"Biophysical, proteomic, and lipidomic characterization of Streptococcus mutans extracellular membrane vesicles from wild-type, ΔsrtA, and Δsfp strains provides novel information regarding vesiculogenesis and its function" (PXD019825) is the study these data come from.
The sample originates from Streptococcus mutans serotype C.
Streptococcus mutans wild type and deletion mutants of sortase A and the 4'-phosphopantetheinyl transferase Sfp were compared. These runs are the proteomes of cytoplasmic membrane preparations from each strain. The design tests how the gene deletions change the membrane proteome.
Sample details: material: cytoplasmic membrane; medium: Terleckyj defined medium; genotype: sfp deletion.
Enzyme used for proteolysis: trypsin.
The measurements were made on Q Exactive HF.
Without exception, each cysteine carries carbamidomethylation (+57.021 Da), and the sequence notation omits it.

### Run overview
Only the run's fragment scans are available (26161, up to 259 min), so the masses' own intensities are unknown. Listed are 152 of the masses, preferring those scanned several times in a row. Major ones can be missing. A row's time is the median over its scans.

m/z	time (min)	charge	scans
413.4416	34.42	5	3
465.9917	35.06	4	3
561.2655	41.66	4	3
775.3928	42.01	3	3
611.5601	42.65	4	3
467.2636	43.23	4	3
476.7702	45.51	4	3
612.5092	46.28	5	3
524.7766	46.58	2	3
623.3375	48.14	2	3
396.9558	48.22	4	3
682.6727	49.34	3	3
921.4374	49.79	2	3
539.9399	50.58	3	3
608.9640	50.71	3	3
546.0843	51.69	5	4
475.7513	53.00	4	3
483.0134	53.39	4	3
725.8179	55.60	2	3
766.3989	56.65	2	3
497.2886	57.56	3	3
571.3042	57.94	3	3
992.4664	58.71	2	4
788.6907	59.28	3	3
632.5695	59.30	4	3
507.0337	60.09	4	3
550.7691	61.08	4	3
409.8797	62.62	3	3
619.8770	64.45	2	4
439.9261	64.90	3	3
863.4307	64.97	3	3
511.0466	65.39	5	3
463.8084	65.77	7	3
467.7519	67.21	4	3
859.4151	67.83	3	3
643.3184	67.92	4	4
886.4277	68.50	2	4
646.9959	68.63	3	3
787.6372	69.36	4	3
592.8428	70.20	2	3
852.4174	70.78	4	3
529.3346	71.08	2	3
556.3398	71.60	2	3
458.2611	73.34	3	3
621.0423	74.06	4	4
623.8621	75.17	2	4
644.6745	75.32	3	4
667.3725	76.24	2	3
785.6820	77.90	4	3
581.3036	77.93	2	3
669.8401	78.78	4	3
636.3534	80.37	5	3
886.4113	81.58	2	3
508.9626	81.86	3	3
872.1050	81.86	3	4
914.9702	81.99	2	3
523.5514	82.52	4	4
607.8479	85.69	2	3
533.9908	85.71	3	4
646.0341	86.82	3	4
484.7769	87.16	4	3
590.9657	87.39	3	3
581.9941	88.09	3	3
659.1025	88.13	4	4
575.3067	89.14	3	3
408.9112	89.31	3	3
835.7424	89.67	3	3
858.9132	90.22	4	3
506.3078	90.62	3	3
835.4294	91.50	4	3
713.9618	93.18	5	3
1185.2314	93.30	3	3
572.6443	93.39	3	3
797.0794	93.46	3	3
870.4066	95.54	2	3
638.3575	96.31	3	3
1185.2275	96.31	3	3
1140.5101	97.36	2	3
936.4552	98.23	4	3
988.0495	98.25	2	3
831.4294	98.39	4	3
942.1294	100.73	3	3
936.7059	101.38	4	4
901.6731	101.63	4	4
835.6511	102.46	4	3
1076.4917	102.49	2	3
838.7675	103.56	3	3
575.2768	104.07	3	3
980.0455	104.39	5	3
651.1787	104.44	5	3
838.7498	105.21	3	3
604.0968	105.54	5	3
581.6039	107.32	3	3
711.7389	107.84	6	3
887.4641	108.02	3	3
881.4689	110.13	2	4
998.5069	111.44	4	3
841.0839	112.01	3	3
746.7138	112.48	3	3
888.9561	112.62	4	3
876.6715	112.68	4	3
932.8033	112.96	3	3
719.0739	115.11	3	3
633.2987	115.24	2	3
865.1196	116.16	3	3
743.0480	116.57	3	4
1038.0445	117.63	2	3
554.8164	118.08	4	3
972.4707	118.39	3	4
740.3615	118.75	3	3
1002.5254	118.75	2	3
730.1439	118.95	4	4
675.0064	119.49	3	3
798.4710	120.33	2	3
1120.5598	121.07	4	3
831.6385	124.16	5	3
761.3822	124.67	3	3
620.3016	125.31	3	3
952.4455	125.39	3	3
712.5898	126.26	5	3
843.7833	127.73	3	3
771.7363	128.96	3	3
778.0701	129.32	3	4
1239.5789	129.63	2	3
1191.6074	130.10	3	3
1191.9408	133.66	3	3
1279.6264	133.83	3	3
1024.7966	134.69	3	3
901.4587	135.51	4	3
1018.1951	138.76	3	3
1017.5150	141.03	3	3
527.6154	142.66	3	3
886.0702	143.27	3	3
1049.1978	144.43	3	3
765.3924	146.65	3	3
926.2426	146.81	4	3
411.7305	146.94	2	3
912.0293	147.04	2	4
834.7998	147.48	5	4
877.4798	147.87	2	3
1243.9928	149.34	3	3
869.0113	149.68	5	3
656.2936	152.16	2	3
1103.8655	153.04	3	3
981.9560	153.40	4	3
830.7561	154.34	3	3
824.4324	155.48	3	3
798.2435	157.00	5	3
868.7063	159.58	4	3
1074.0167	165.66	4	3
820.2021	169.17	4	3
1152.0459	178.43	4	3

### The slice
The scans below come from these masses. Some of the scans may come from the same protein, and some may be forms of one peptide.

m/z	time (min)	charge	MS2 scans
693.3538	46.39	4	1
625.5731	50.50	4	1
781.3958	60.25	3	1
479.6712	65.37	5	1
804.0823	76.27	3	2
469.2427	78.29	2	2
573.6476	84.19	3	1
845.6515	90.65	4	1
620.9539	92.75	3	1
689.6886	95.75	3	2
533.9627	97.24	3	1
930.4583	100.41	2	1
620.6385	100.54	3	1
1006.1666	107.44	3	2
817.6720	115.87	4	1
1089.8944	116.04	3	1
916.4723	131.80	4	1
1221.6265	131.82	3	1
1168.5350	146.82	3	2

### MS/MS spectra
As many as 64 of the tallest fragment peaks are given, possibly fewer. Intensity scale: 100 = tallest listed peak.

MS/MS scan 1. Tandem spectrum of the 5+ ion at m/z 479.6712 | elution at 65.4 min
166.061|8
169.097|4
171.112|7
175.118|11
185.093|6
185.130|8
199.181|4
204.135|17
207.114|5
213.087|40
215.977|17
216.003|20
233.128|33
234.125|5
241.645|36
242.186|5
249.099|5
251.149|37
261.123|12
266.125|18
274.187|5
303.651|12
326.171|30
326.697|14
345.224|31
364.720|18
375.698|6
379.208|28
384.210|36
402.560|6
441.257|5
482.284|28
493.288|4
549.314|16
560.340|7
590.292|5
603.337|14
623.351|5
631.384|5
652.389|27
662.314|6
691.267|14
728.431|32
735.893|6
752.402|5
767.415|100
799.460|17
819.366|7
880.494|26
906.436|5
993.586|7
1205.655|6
What each peak is:
171.112 → b2
175.118 → y1
185.093 → internal PD-CO
213.087 → internal PD
233.128 → y4-NH3^2
241.645 → y4^2
242.186 → internal KL
251.149 → internal IH
266.125 → internal HQ
274.187 → y2
326.171 → internal LPD
326.697 → y6^2
345.224 → y3
375.698 → y7-NH3^2
379.208 → internal IHQ
384.210 → y7^2
402.560 → y11^3
482.284 → y4
549.314 → b5
603.337 → y11^2
652.389 → y6
767.415 → y7
880.494 → y8
993.586 → y9
1205.655 → y11
Rank 1: GLIHQPNTSKLPDLIN[Deamidated]GIHAVR
Confidence: confident
From: Phospho-2-dehydro-3-deoxyheptonate aldolase (aroG, Q8DSF2)

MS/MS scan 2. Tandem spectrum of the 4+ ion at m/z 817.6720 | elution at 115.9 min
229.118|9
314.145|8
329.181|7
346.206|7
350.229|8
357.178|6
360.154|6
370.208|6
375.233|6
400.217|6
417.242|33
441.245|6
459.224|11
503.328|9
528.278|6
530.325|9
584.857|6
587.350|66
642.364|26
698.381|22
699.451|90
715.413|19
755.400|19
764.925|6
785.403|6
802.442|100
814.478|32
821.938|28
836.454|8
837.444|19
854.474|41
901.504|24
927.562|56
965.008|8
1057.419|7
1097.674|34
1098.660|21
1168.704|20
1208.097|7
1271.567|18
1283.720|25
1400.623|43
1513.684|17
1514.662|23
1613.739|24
What each peak is:
229.118 → internal VE
314.145 → internal GQQ
329.181 → y3-NH3
346.206 → y3
370.208 → internal QQI
400.217 → b4
417.242 → y4
459.224 → internal PVFD
528.278 → b5
530.325 → y5
587.350 → y6
698.381 → y7-NH3
715.413 → y7
755.400 → b7
785.403 → y8-NH3
802.442 → y8
836.454 → b8-H2O
837.444 → b8-NH3
854.474 → b8
901.504 → y9
Rank 1: TLGQQINVPVFDMGTEHSAVEIVSQGLAQAK
Confidence: fairly confident
From: Signal recognition particle protein (ffh, Q54431)

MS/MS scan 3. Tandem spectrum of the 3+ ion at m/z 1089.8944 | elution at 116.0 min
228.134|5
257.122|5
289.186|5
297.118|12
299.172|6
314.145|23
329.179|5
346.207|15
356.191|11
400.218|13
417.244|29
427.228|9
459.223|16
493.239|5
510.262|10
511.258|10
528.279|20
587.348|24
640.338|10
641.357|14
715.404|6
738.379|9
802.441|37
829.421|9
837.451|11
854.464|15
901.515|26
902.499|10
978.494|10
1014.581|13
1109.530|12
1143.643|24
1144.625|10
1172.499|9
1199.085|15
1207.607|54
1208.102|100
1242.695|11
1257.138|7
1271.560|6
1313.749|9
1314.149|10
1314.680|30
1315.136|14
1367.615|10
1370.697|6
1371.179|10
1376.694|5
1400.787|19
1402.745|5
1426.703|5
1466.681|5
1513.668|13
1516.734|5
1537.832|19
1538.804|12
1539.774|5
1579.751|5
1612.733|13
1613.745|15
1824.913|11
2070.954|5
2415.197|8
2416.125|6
The same neutral mass as scan 2, at another charge and at about the same time. The peaks in common include scan 2's b5, b8, y3, y4, y6, y7, y8 and y9.
What each peak is:
228.134 → internal IN
257.122 → internal QQ
299.172 → internal LGQ
314.145 → internal GQQ
329.179 → y3-NH3
346.207 → y3
356.191 → internal QIN
400.218 → b4
417.244 → y4
427.228 → internal LGQQ
459.223 → internal PVFD
510.262 → b5-H2O
511.258 → b5-NH3
528.279 → b5
587.348 → y6
641.357 → b6
715.404 → y7
738.379 → b7-NH3
802.441 → y8
837.451 → b8-NH3
854.464 → b8
901.515 → y9
978.494 → y19^2
1014.581 → y10
1109.530 → y21^2
1143.643 → y11
1199.085 → y23-NH3^2
1207.607 → y23^2
1208.102 → y23^2 isotope
1242.695 → y12
1257.138 → y24^2
1313.749 → y13
1314.149 → y25^2
1370.697 → y26^2
1400.787 → y14
1426.703 → b13-NH3
1516.734 → b29-H2O^2
1537.832 → y15
1824.913 → y18
Rank 1: TLGQQINVPVFDMGTEHSAVEIVSQGLAQAK
Confidence: confident
From: Signal recognition particle protein (ffh, Q54431)

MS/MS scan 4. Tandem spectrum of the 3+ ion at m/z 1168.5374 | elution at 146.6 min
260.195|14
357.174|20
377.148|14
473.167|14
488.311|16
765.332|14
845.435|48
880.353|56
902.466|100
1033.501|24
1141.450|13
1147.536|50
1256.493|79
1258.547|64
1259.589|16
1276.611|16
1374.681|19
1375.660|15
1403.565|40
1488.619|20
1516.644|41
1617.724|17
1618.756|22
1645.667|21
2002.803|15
What each peak is:
260.195 → y2
357.174 → internal QLD
473.167 → internal PMED
488.311 → y4
765.332 → b6
845.435 → y7
880.353 → b7
902.466 → y8
1033.501 → y9
1141.450 → b9
1147.536 → y10
1256.493 → b10
1374.681 → y12
1403.565 → b11
1516.644 → b12
1617.724 → y14
1645.667 → b13
Rank 1: MRENSFDFNDFIEQLDQVQNMGPMEDILK
Confidence: confident
From: a variant or close relative of Signal recognition particle protein (ffh, Q54431)

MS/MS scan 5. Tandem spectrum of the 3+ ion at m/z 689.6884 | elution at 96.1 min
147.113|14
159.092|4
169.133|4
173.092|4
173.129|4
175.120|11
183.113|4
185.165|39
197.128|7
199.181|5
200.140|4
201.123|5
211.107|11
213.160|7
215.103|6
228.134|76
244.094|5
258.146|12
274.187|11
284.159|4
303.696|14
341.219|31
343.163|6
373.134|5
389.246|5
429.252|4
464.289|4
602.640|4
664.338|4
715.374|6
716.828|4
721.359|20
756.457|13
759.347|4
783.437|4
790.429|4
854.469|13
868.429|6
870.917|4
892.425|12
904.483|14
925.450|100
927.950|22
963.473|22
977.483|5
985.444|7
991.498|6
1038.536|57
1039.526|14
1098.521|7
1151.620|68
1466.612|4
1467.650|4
What each peak is:
147.113 → y1
185.165 → a2
213.160 → b2
258.146 → y2-H2O
341.219 → internal AVLG
389.246 → y3
870.917 → y16^2
892.425 → b8
927.950 → y17^2
963.473 → y9
977.483 → y18^2
991.498 → b9
Rank 1: IVNEELTAVLGSETAEIEK and a sodium ion in place of a proton (+21.982 Da), position not fixed by the fragments
Confidence: tentative
From: Signal recognition particle protein (ffh, Q54431), if the peptide is right

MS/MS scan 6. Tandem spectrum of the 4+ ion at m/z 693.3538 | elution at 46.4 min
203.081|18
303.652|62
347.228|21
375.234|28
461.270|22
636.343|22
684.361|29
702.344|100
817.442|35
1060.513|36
What each peak is:
347.228 → y3
461.270 → y4
684.361 → y12^2
702.344 → b11^2
817.442 → y7
Rank 1: KTWQHLHQESQPPLNENELNSIK
Confidence: tentative
From: Pantothenate kinase (coaA, Q8DU31), if the peptide is right

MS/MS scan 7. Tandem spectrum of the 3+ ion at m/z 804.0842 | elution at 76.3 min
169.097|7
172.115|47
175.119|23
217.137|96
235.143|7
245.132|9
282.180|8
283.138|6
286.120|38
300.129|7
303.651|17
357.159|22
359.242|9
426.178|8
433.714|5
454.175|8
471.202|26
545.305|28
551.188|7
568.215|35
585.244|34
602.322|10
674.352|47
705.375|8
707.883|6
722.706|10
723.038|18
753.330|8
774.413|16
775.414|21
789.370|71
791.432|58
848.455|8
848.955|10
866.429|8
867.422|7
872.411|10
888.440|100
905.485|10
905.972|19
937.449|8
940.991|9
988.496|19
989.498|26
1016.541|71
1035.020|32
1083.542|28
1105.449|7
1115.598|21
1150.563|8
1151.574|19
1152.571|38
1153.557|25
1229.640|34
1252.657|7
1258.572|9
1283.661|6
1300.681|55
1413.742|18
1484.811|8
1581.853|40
What each peak is:
169.097 → internal PA
175.119 → y1
217.137 → a2
245.132 → b2
282.180 → internal PAL
283.138 → internal NPA
286.120 → internal PGM
300.129 → internal ANN
357.159 → internal PGMA
359.242 → y3
471.202 → internal PGMAN
545.305 → y5
585.244 → internal PGMANN
674.352 → y6
722.706 → y21^3
723.038 → y21^3 isotope
789.370 → y7
791.432 → y15^2
848.455 → y16^2
848.955 → y16^2 isotope
888.440 → y8
905.485 → y17^2
940.991 → y18^2
1016.541 → y9
1035.020 → y20^2
1083.542 → y21^2
1115.598 → y10
1229.640 → y11
1283.661 → y12-NH3
1300.681 → y12
1413.742 → y13
1484.811 → y14
1581.853 → y15
Rank 1: MIPGMANNPALANVKVDEGEIAR
Confidence: fairly confident
From: Signal recognition particle protein (ffh, Q54431)

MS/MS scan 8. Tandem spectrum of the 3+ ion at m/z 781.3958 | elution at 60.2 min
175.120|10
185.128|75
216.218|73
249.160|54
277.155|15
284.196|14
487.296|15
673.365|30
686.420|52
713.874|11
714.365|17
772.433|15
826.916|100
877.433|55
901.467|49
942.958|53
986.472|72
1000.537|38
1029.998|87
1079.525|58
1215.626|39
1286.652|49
What each peak is:
175.120 → y1
185.128 → b2
284.196 → b3
686.420 → y6
713.874 → y12^2
826.916 → y14^2
877.433 → y15^2
942.958 → y16^2
986.472 → y17^2
1029.998 → y18^2
1079.525 → y19^2
Rank 1: AIVSSMTPEERENPDLLTPSR
Confidence: fairly confident
From: Signal recognition particle protein (ffh, Q54431)
Probable second peptide in the scan: YIASQVEVADAGALR (2+), giving b2 277.155, y5 487.296, y7 673.365, y8 772.433, y9 901.467, y10 1000.537, y12 1215.626

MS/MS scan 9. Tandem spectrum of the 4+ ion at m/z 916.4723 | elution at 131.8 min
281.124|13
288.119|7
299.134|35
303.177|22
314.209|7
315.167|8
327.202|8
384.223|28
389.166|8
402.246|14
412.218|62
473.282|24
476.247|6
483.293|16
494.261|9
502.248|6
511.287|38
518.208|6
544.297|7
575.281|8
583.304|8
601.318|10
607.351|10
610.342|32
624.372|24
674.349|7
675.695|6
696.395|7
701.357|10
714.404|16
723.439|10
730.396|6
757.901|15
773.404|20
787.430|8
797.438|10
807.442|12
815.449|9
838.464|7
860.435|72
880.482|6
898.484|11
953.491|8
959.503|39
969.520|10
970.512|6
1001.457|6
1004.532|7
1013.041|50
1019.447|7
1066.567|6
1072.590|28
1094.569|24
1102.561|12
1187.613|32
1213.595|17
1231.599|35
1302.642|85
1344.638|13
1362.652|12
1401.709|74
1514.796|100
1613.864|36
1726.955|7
What each peak is:
281.124 → internal PSN-H2O
288.119 → internal ETG
299.134 → internal PSN
303.177 → y3
314.209 → b3
315.167 → internal SNL
327.202 → internal NLV
389.166 → internal TETG
402.246 → y4
412.218 → internal PSNL
473.282 → y5
511.287 → internal PSNLV
544.297 → b5
583.304 → b6-H2O
601.318 → b6
610.342 → y6
624.372 → internal PSNLVL
675.695 → y19^3
696.395 → b7-H2O
701.357 → y13^2
714.404 → b7
757.901 → y14^2
773.404 → y7
797.438 → b8-H2O
807.442 → y15^2
815.449 → b8
860.435 → y8
898.484 → b9-H2O
959.503 → y9
969.520 → b10-H2O
1004.532 → y19-NH3^2
1013.041 → y19^2
1072.590 → y10
1094.569 → y20^2
1102.561 → b11
1187.613 → y11
1213.595 → b12-H2O
1231.599 → b12
1302.642 → y12
1344.638 → b13-H2O
1362.652 → b13
1401.709 → y13
1514.796 → y14
1613.864 → y15
1726.955 → y16
Rank 1: VITETGLTTADEMLYPSNLVLVDDLVSYHAVGAR
Confidence: confident
From: Phospho-2-dehydro-3-deoxyheptonate aldolase (aroG, Q8DSF2)

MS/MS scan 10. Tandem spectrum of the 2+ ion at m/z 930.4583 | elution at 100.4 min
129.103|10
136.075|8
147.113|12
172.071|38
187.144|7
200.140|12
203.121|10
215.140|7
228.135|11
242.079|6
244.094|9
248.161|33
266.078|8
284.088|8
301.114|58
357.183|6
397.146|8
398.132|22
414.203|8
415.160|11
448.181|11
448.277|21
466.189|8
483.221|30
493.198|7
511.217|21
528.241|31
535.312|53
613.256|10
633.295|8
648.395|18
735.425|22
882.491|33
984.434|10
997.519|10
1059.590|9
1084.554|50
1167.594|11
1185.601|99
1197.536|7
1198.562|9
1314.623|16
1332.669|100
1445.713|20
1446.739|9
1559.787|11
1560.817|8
What each peak is:
129.103 → y1-H2O
147.113 → y1
172.071 → b2
187.144 → internal IT-CO
200.140 → internal NL-CO
215.140 → internal IT
228.135 → internal NL
244.094 → internal EN
248.161 → y2
284.088 → b3-NH3
301.114 → b3
397.146 → b4-H2O
398.132 → b4-NH3
415.160 → b4
448.277 → y4
511.217 → b5-NH3
528.241 → b5
535.312 → y5
648.395 → y6
735.425 → y7
882.491 → y8
997.519 → y9
1084.554 → y10
1167.594 → y11-H2O
1185.601 → y11
1332.669 → y12
1559.787 → y14
Rank 1: NGENLFTSDFSISSITK
Confidence: confident
From: Signal peptidase I (lepB, Q8DTX9)

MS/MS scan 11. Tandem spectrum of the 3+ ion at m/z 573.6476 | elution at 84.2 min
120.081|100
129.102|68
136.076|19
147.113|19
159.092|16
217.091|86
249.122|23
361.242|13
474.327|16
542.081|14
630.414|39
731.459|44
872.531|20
What each peak is:
120.081 → imm(F)
129.102 → y1-H2O
147.113 → y1
249.122 → a2
361.242 → y3
474.327 → y4
630.414 → y6
731.459 → y7
Rank 1: EFNQQLEVTGVILTK
Confidence: fairly confident
From: Signal recognition particle protein (ffh, Q54431)

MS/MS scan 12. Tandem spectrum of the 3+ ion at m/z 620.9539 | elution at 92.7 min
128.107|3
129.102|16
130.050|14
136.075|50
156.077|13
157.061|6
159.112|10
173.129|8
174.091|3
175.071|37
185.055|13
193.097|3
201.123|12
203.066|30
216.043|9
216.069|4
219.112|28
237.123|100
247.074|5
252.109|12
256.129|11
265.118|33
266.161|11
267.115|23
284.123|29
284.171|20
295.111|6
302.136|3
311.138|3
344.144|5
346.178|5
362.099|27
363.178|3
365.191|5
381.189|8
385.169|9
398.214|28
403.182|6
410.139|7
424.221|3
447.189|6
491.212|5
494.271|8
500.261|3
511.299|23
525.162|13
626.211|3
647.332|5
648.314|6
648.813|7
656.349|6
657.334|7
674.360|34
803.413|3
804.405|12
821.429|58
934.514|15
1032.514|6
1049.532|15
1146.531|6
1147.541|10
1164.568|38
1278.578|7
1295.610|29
What each peak is:
129.102 → y1-H2O
136.075 → imm(Y)
173.129 → internal VT-CO
175.071 → a2
185.055 → b2-H2O
201.123 → internal VT
203.066 → b2
237.123 → internal TY-CO
247.074 → internal MD
252.109 → internal NH
265.118 → internal TY
266.161 → y2-H2O
267.115 → internal YM-CO
284.123 → b3-H2O
284.171 → y2
295.111 → internal YM
302.136 → b3
311.138 → internal FY
344.144 → internal DDI
362.099 → internal MDD
365.191 → internal LNH
381.189 → y3-NH3
385.169 → b4-H2O
398.214 → y3
403.182 → b4
410.139 → internal YMD
424.221 → internal IFY
491.212 → internal DDIF
494.271 → y4-NH3
511.299 → y4
525.162 → internal YMDD
648.314 → y10^2
648.813 → y10^2 isotope
657.334 → y5-NH3
674.360 → y5
804.405 → y6-NH3
821.429 → y6
934.514 → y7
1032.514 → y8-NH3
1049.532 → y8
1147.541 → y9-NH3
1164.568 → y9
1278.578 → y10-NH3
1295.610 → y10
Rank 1: DSVTYMDDIFYLNHK
Confidence: confident
From: Signal peptidase I (lepB, Q8DTX9)

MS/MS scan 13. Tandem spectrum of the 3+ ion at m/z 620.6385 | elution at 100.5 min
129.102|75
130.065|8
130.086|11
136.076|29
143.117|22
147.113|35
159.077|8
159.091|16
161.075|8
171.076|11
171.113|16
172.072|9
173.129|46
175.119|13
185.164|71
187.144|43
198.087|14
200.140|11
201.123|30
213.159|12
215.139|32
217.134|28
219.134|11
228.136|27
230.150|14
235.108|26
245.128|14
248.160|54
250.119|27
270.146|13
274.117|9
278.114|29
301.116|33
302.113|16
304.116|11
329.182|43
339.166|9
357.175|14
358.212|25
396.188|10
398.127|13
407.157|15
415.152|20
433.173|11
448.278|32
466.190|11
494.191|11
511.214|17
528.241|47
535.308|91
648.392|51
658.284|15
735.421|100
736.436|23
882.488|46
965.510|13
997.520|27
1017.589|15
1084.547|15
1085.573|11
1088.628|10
Same neutral mass as scan 10, in a different charge state and at about the same time. The peaks in common include that scan's y2, y4, y5, y6, y7, y8, y9 and y10.
What each peak is:
129.102 → y1-H2O
130.086 → y1-NH3
147.113 → y1
172.072 → b2
173.129 → internal SI-CO
187.144 → internal IT-CO
200.140 → internal NL-CO
201.123 → internal SI
215.139 → internal IT
228.136 → internal NL
230.150 → y2-H2O
235.108 → internal FS
248.160 → y2
301.116 → b3
304.116 → internal TSD
339.166 → internal ENL-H2O
357.175 → internal ENL
398.127 → b4-NH3
415.152 → b4
448.278 → y4
511.214 → b5-NH3
528.241 → b5
535.308 → y5
648.392 → y6
658.284 → b6-NH3
735.421 → y7
882.488 → y8
997.520 → y9
1084.547 → y10
Rank 1: NGENLFTSDFSISSITK
Confidence: confident
From: Signal peptidase I (lepB, Q8DTX9)

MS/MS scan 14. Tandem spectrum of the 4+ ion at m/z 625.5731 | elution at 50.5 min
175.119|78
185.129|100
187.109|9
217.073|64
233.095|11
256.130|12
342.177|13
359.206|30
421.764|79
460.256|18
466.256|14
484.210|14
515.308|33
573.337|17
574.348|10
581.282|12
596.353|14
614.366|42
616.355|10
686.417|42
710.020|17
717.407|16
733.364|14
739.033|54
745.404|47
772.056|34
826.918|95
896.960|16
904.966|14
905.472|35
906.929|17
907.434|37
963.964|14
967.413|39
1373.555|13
What each peak is:
175.119 → y1
342.177 → y3-NH3
359.206 → y3
460.256 → y4
573.337 → y5
596.353 → b6-H2O
614.366 → b6
686.417 → y6
717.407 → a7
745.404 → b7
826.918 → y14^2
906.929 → b16^2
907.434 → b16^2 isotope
Rank 1: RAIVSSMTPEERENPDLLTPSR picked at isotope +1
Confidence: fairly confident
From: Signal recognition particle protein (ffh, Q54431)

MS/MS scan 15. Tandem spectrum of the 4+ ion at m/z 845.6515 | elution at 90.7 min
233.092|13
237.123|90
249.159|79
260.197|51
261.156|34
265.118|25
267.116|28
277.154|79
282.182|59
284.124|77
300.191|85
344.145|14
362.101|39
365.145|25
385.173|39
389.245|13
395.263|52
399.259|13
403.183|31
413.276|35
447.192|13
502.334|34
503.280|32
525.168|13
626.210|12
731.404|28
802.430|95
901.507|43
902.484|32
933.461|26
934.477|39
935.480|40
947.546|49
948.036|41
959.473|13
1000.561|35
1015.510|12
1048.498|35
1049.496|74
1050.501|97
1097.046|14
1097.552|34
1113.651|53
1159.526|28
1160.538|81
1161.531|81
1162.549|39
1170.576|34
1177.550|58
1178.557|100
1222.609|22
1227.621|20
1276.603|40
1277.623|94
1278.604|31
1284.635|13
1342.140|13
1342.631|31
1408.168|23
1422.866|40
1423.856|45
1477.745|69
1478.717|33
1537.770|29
What each peak is:
261.156 → y2
284.124 → b3-H2O
385.173 → b4-H2O
389.245 → y3
403.183 → b4
502.334 → y4
731.404 → y6
1015.510 → y17^2
1097.046 → y18^2
1097.552 → y18^2 isotope
1170.576 → y19^2
1284.635 → y21^2
1342.140 → y22^2
1342.631 → y22^2 isotope
1537.770 → y13
Rank 1: DSVTYMDDIFYLNHKAEDQSYINDLKNK
Confidence: fairly confident
From: Signal peptidase I (lepB, Q8DTX9)

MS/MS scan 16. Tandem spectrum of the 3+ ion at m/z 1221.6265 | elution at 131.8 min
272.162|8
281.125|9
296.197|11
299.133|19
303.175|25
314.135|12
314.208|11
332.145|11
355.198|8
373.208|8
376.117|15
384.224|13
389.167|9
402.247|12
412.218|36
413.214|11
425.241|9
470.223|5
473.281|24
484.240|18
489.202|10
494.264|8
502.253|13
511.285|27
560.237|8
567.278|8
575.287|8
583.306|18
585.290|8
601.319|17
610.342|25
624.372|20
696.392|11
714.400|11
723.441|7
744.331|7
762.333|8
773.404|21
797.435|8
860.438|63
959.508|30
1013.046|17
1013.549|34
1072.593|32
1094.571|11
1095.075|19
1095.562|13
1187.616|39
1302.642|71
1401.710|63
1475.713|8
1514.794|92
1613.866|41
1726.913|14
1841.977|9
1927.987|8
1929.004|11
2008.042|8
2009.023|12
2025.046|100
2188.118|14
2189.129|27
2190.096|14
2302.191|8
Same neutral mass as scan 9, in a different charge state and at about the same time. Shared peaks include that scan's y10, y11, y12, y13, y14, y15, y19^2 and y20^2.
What each peak is:
272.162 → internal TGL
281.125 → internal PSN-H2O
296.197 → b3-H2O
299.133 → internal PSN
303.175 → y3
314.135 → internal TET-H2O
314.208 → b3
332.145 → internal TET
373.208 → internal TGLT
376.117 → internal DEM
389.167 → internal TETG
402.247 → y4
412.218 → internal PSNL
425.241 → b4-H2O
473.281 → y5
489.202 → internal DEML
511.285 → internal PSNLV
583.306 → b6-H2O
601.319 → b6
610.342 → y6
624.372 → internal PSNLVL
696.392 → b7-H2O
714.400 → b7
773.404 → y7
797.435 → b8-H2O
860.438 → y8
959.508 → y9
1013.046 → y19^2
1013.549 → y19^2 isotope
1072.593 → y10
1094.571 → y20^2
1095.075 → y20^2 isotope
1187.616 → y11
1302.642 → y12
1401.710 → y13
1475.713 → b14
1514.794 → y14
1613.866 → y15
2008.042 → y19-NH3
2025.046 → y19
2188.118 → y20
2189.129 → y20 isotope
Rank 1: VITETGLTTADEMLYPSNLVLVDDLVSYHAVGAR
Confidence: confident
From: Phospho-2-dehydro-3-deoxyheptonate aldolase (aroG, Q8DSF2)

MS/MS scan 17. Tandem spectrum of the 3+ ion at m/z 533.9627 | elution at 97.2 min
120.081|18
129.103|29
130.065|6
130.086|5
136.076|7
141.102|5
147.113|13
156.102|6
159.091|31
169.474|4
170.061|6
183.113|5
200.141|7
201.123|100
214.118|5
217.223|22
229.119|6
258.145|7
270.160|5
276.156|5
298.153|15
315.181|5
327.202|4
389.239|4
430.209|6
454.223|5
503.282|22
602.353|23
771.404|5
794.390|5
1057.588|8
What each peak is:
129.103 → y1-H2O
130.086 → y1-NH3
147.113 → y1
159.091 → imm(W)
201.123 → a2
214.118 → internal VN
229.119 → b2
258.145 → y2-H2O
276.156 → y2
315.181 → internal WK
327.202 → internal NLV
389.239 → y3
430.209 → internal WKD
503.282 → y4
602.353 → y5
771.404 → b6
1057.588 → y9
Rank 1: DIWKDINLVNLEK
Confidence: confident
From: Pantothenate kinase (coaA, Q8DU31)

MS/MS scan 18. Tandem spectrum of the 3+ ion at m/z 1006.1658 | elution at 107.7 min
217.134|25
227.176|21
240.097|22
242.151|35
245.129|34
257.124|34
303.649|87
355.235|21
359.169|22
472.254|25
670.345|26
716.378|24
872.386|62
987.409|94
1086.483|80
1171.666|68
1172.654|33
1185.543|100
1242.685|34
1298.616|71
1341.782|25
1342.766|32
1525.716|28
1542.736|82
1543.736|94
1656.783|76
What each peak is:
217.134 → internal PF-CO
227.176 → b2
242.151 → internal IQ
245.129 → internal PF
257.124 → internal QQ
355.235 → b3
359.169 → internal NPF
472.254 → internal MNLI
872.386 → y8
987.409 → y9
1086.483 → y10
1185.543 → y11
1298.616 → y12
1525.716 → y14-NH3
1542.736 → y14
1543.736 → y14 isotope
1656.783 → y15
Rank 1: LIQQYENMNLINPFIVVDTNHDNSGK
Confidence: fairly confident
From: Phospho-2-dehydro-3-deoxyheptonate aldolase (aroG, Q8DSF2)

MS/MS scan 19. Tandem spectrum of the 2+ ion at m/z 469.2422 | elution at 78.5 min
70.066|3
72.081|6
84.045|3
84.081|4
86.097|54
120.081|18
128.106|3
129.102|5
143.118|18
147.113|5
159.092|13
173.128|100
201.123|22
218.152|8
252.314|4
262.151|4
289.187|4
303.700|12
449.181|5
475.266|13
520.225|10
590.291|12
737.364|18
What each peak is:
84.081 → imm(K-NH3)
86.097 → imm(L/I)
120.081 → imm(F)
129.102 → y1-H2O
147.113 → y1
159.092 → imm(W)
173.128 → a2
201.123 → b2
218.152 → y2
289.187 → y3
449.181 → internal FDW
475.266 → y4
590.291 → y5
737.364 → y6
Rank 1: SLFDWAAK
Confidence: confident
From: NAD(P)H-dependent oxidoreductase (IGS65_000725, A0AAX1K3V7)

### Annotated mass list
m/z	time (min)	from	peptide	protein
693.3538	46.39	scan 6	KTWQHLHQESQPPLNENELNSIK (uncertain)	coaA, if the peptide is right
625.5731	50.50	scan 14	RAIVSSMTPEERENPDLLTPSR picked at isotope +1	ffh
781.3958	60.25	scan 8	AIVSSMTPEERENPDLLTPSR	ffh
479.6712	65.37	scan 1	GLIHQPNTSKLPDLIN[Deamidated]GIHAVR	aroG
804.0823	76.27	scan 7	MIPGMANNPALANVKVDEGEIAR	ffh
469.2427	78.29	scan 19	SLFDWAAK	NAD(P)H-dependent oxidoreductase (A0AAX1K3V7)
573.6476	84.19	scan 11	EFNQQLEVTGVILTK	ffh
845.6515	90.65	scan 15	DSVTYMDDIFYLNHKAEDQSYINDLKNK	lepB
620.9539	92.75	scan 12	DSVTYMDDIFYLNHK	lepB
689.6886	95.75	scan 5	IVNEELTAVLGSETAEIEK, carrying a sodium ion in place of a proton (+21.982 Da) at an undetermined site (only a guess)	ffh, if the peptide is right
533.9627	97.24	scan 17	DIWKDINLVNLEK	coaA
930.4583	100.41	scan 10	NGENLFTSDFSISSITK	lepB
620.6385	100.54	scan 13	NGENLFTSDFSISSITK	lepB
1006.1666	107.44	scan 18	LIQQYENMNLINPFIVVDTNHDNSGK	aroG
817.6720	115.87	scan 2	TLGQQINVPVFDMGTEHSAVEIVSQGLAQAK	ffh
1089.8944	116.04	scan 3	TLGQQINVPVFDMGTEHSAVEIVSQGLAQAK	ffh
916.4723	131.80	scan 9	VITETGLTTADEMLYPSNLVLVDDLVSYHAVGAR	aroG
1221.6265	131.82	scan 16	VITETGLTTADEMLYPSNLVLVDDLVSYHAVGAR	aroG
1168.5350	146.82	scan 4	MRENSFDFNDFIEQLDQVQNMGPMEDILK	a variant or close relative of ffh

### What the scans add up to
- Scans 1, 9, 16 and 18: 3 peptides of Phospho-2-dehydro-3-deoxyheptonate aldolase (aroG, Q8DSF2). These scans cover residues 100-121, 127-160 and 245-270 of its 344 residues.
- Scans 2, 3, 4, 7, 8, 11 and 14: 6 peptides of Signal recognition particle protein (ffh, Q54431) or of its close relatives. Scan 5 may belong here too.
- Scans 10, 12, 13 and 15: 3 peptides of Signal peptidase I (lepB, Q8DTX9). These scans cover residues 81-108 and 113-129 of its 184 residues.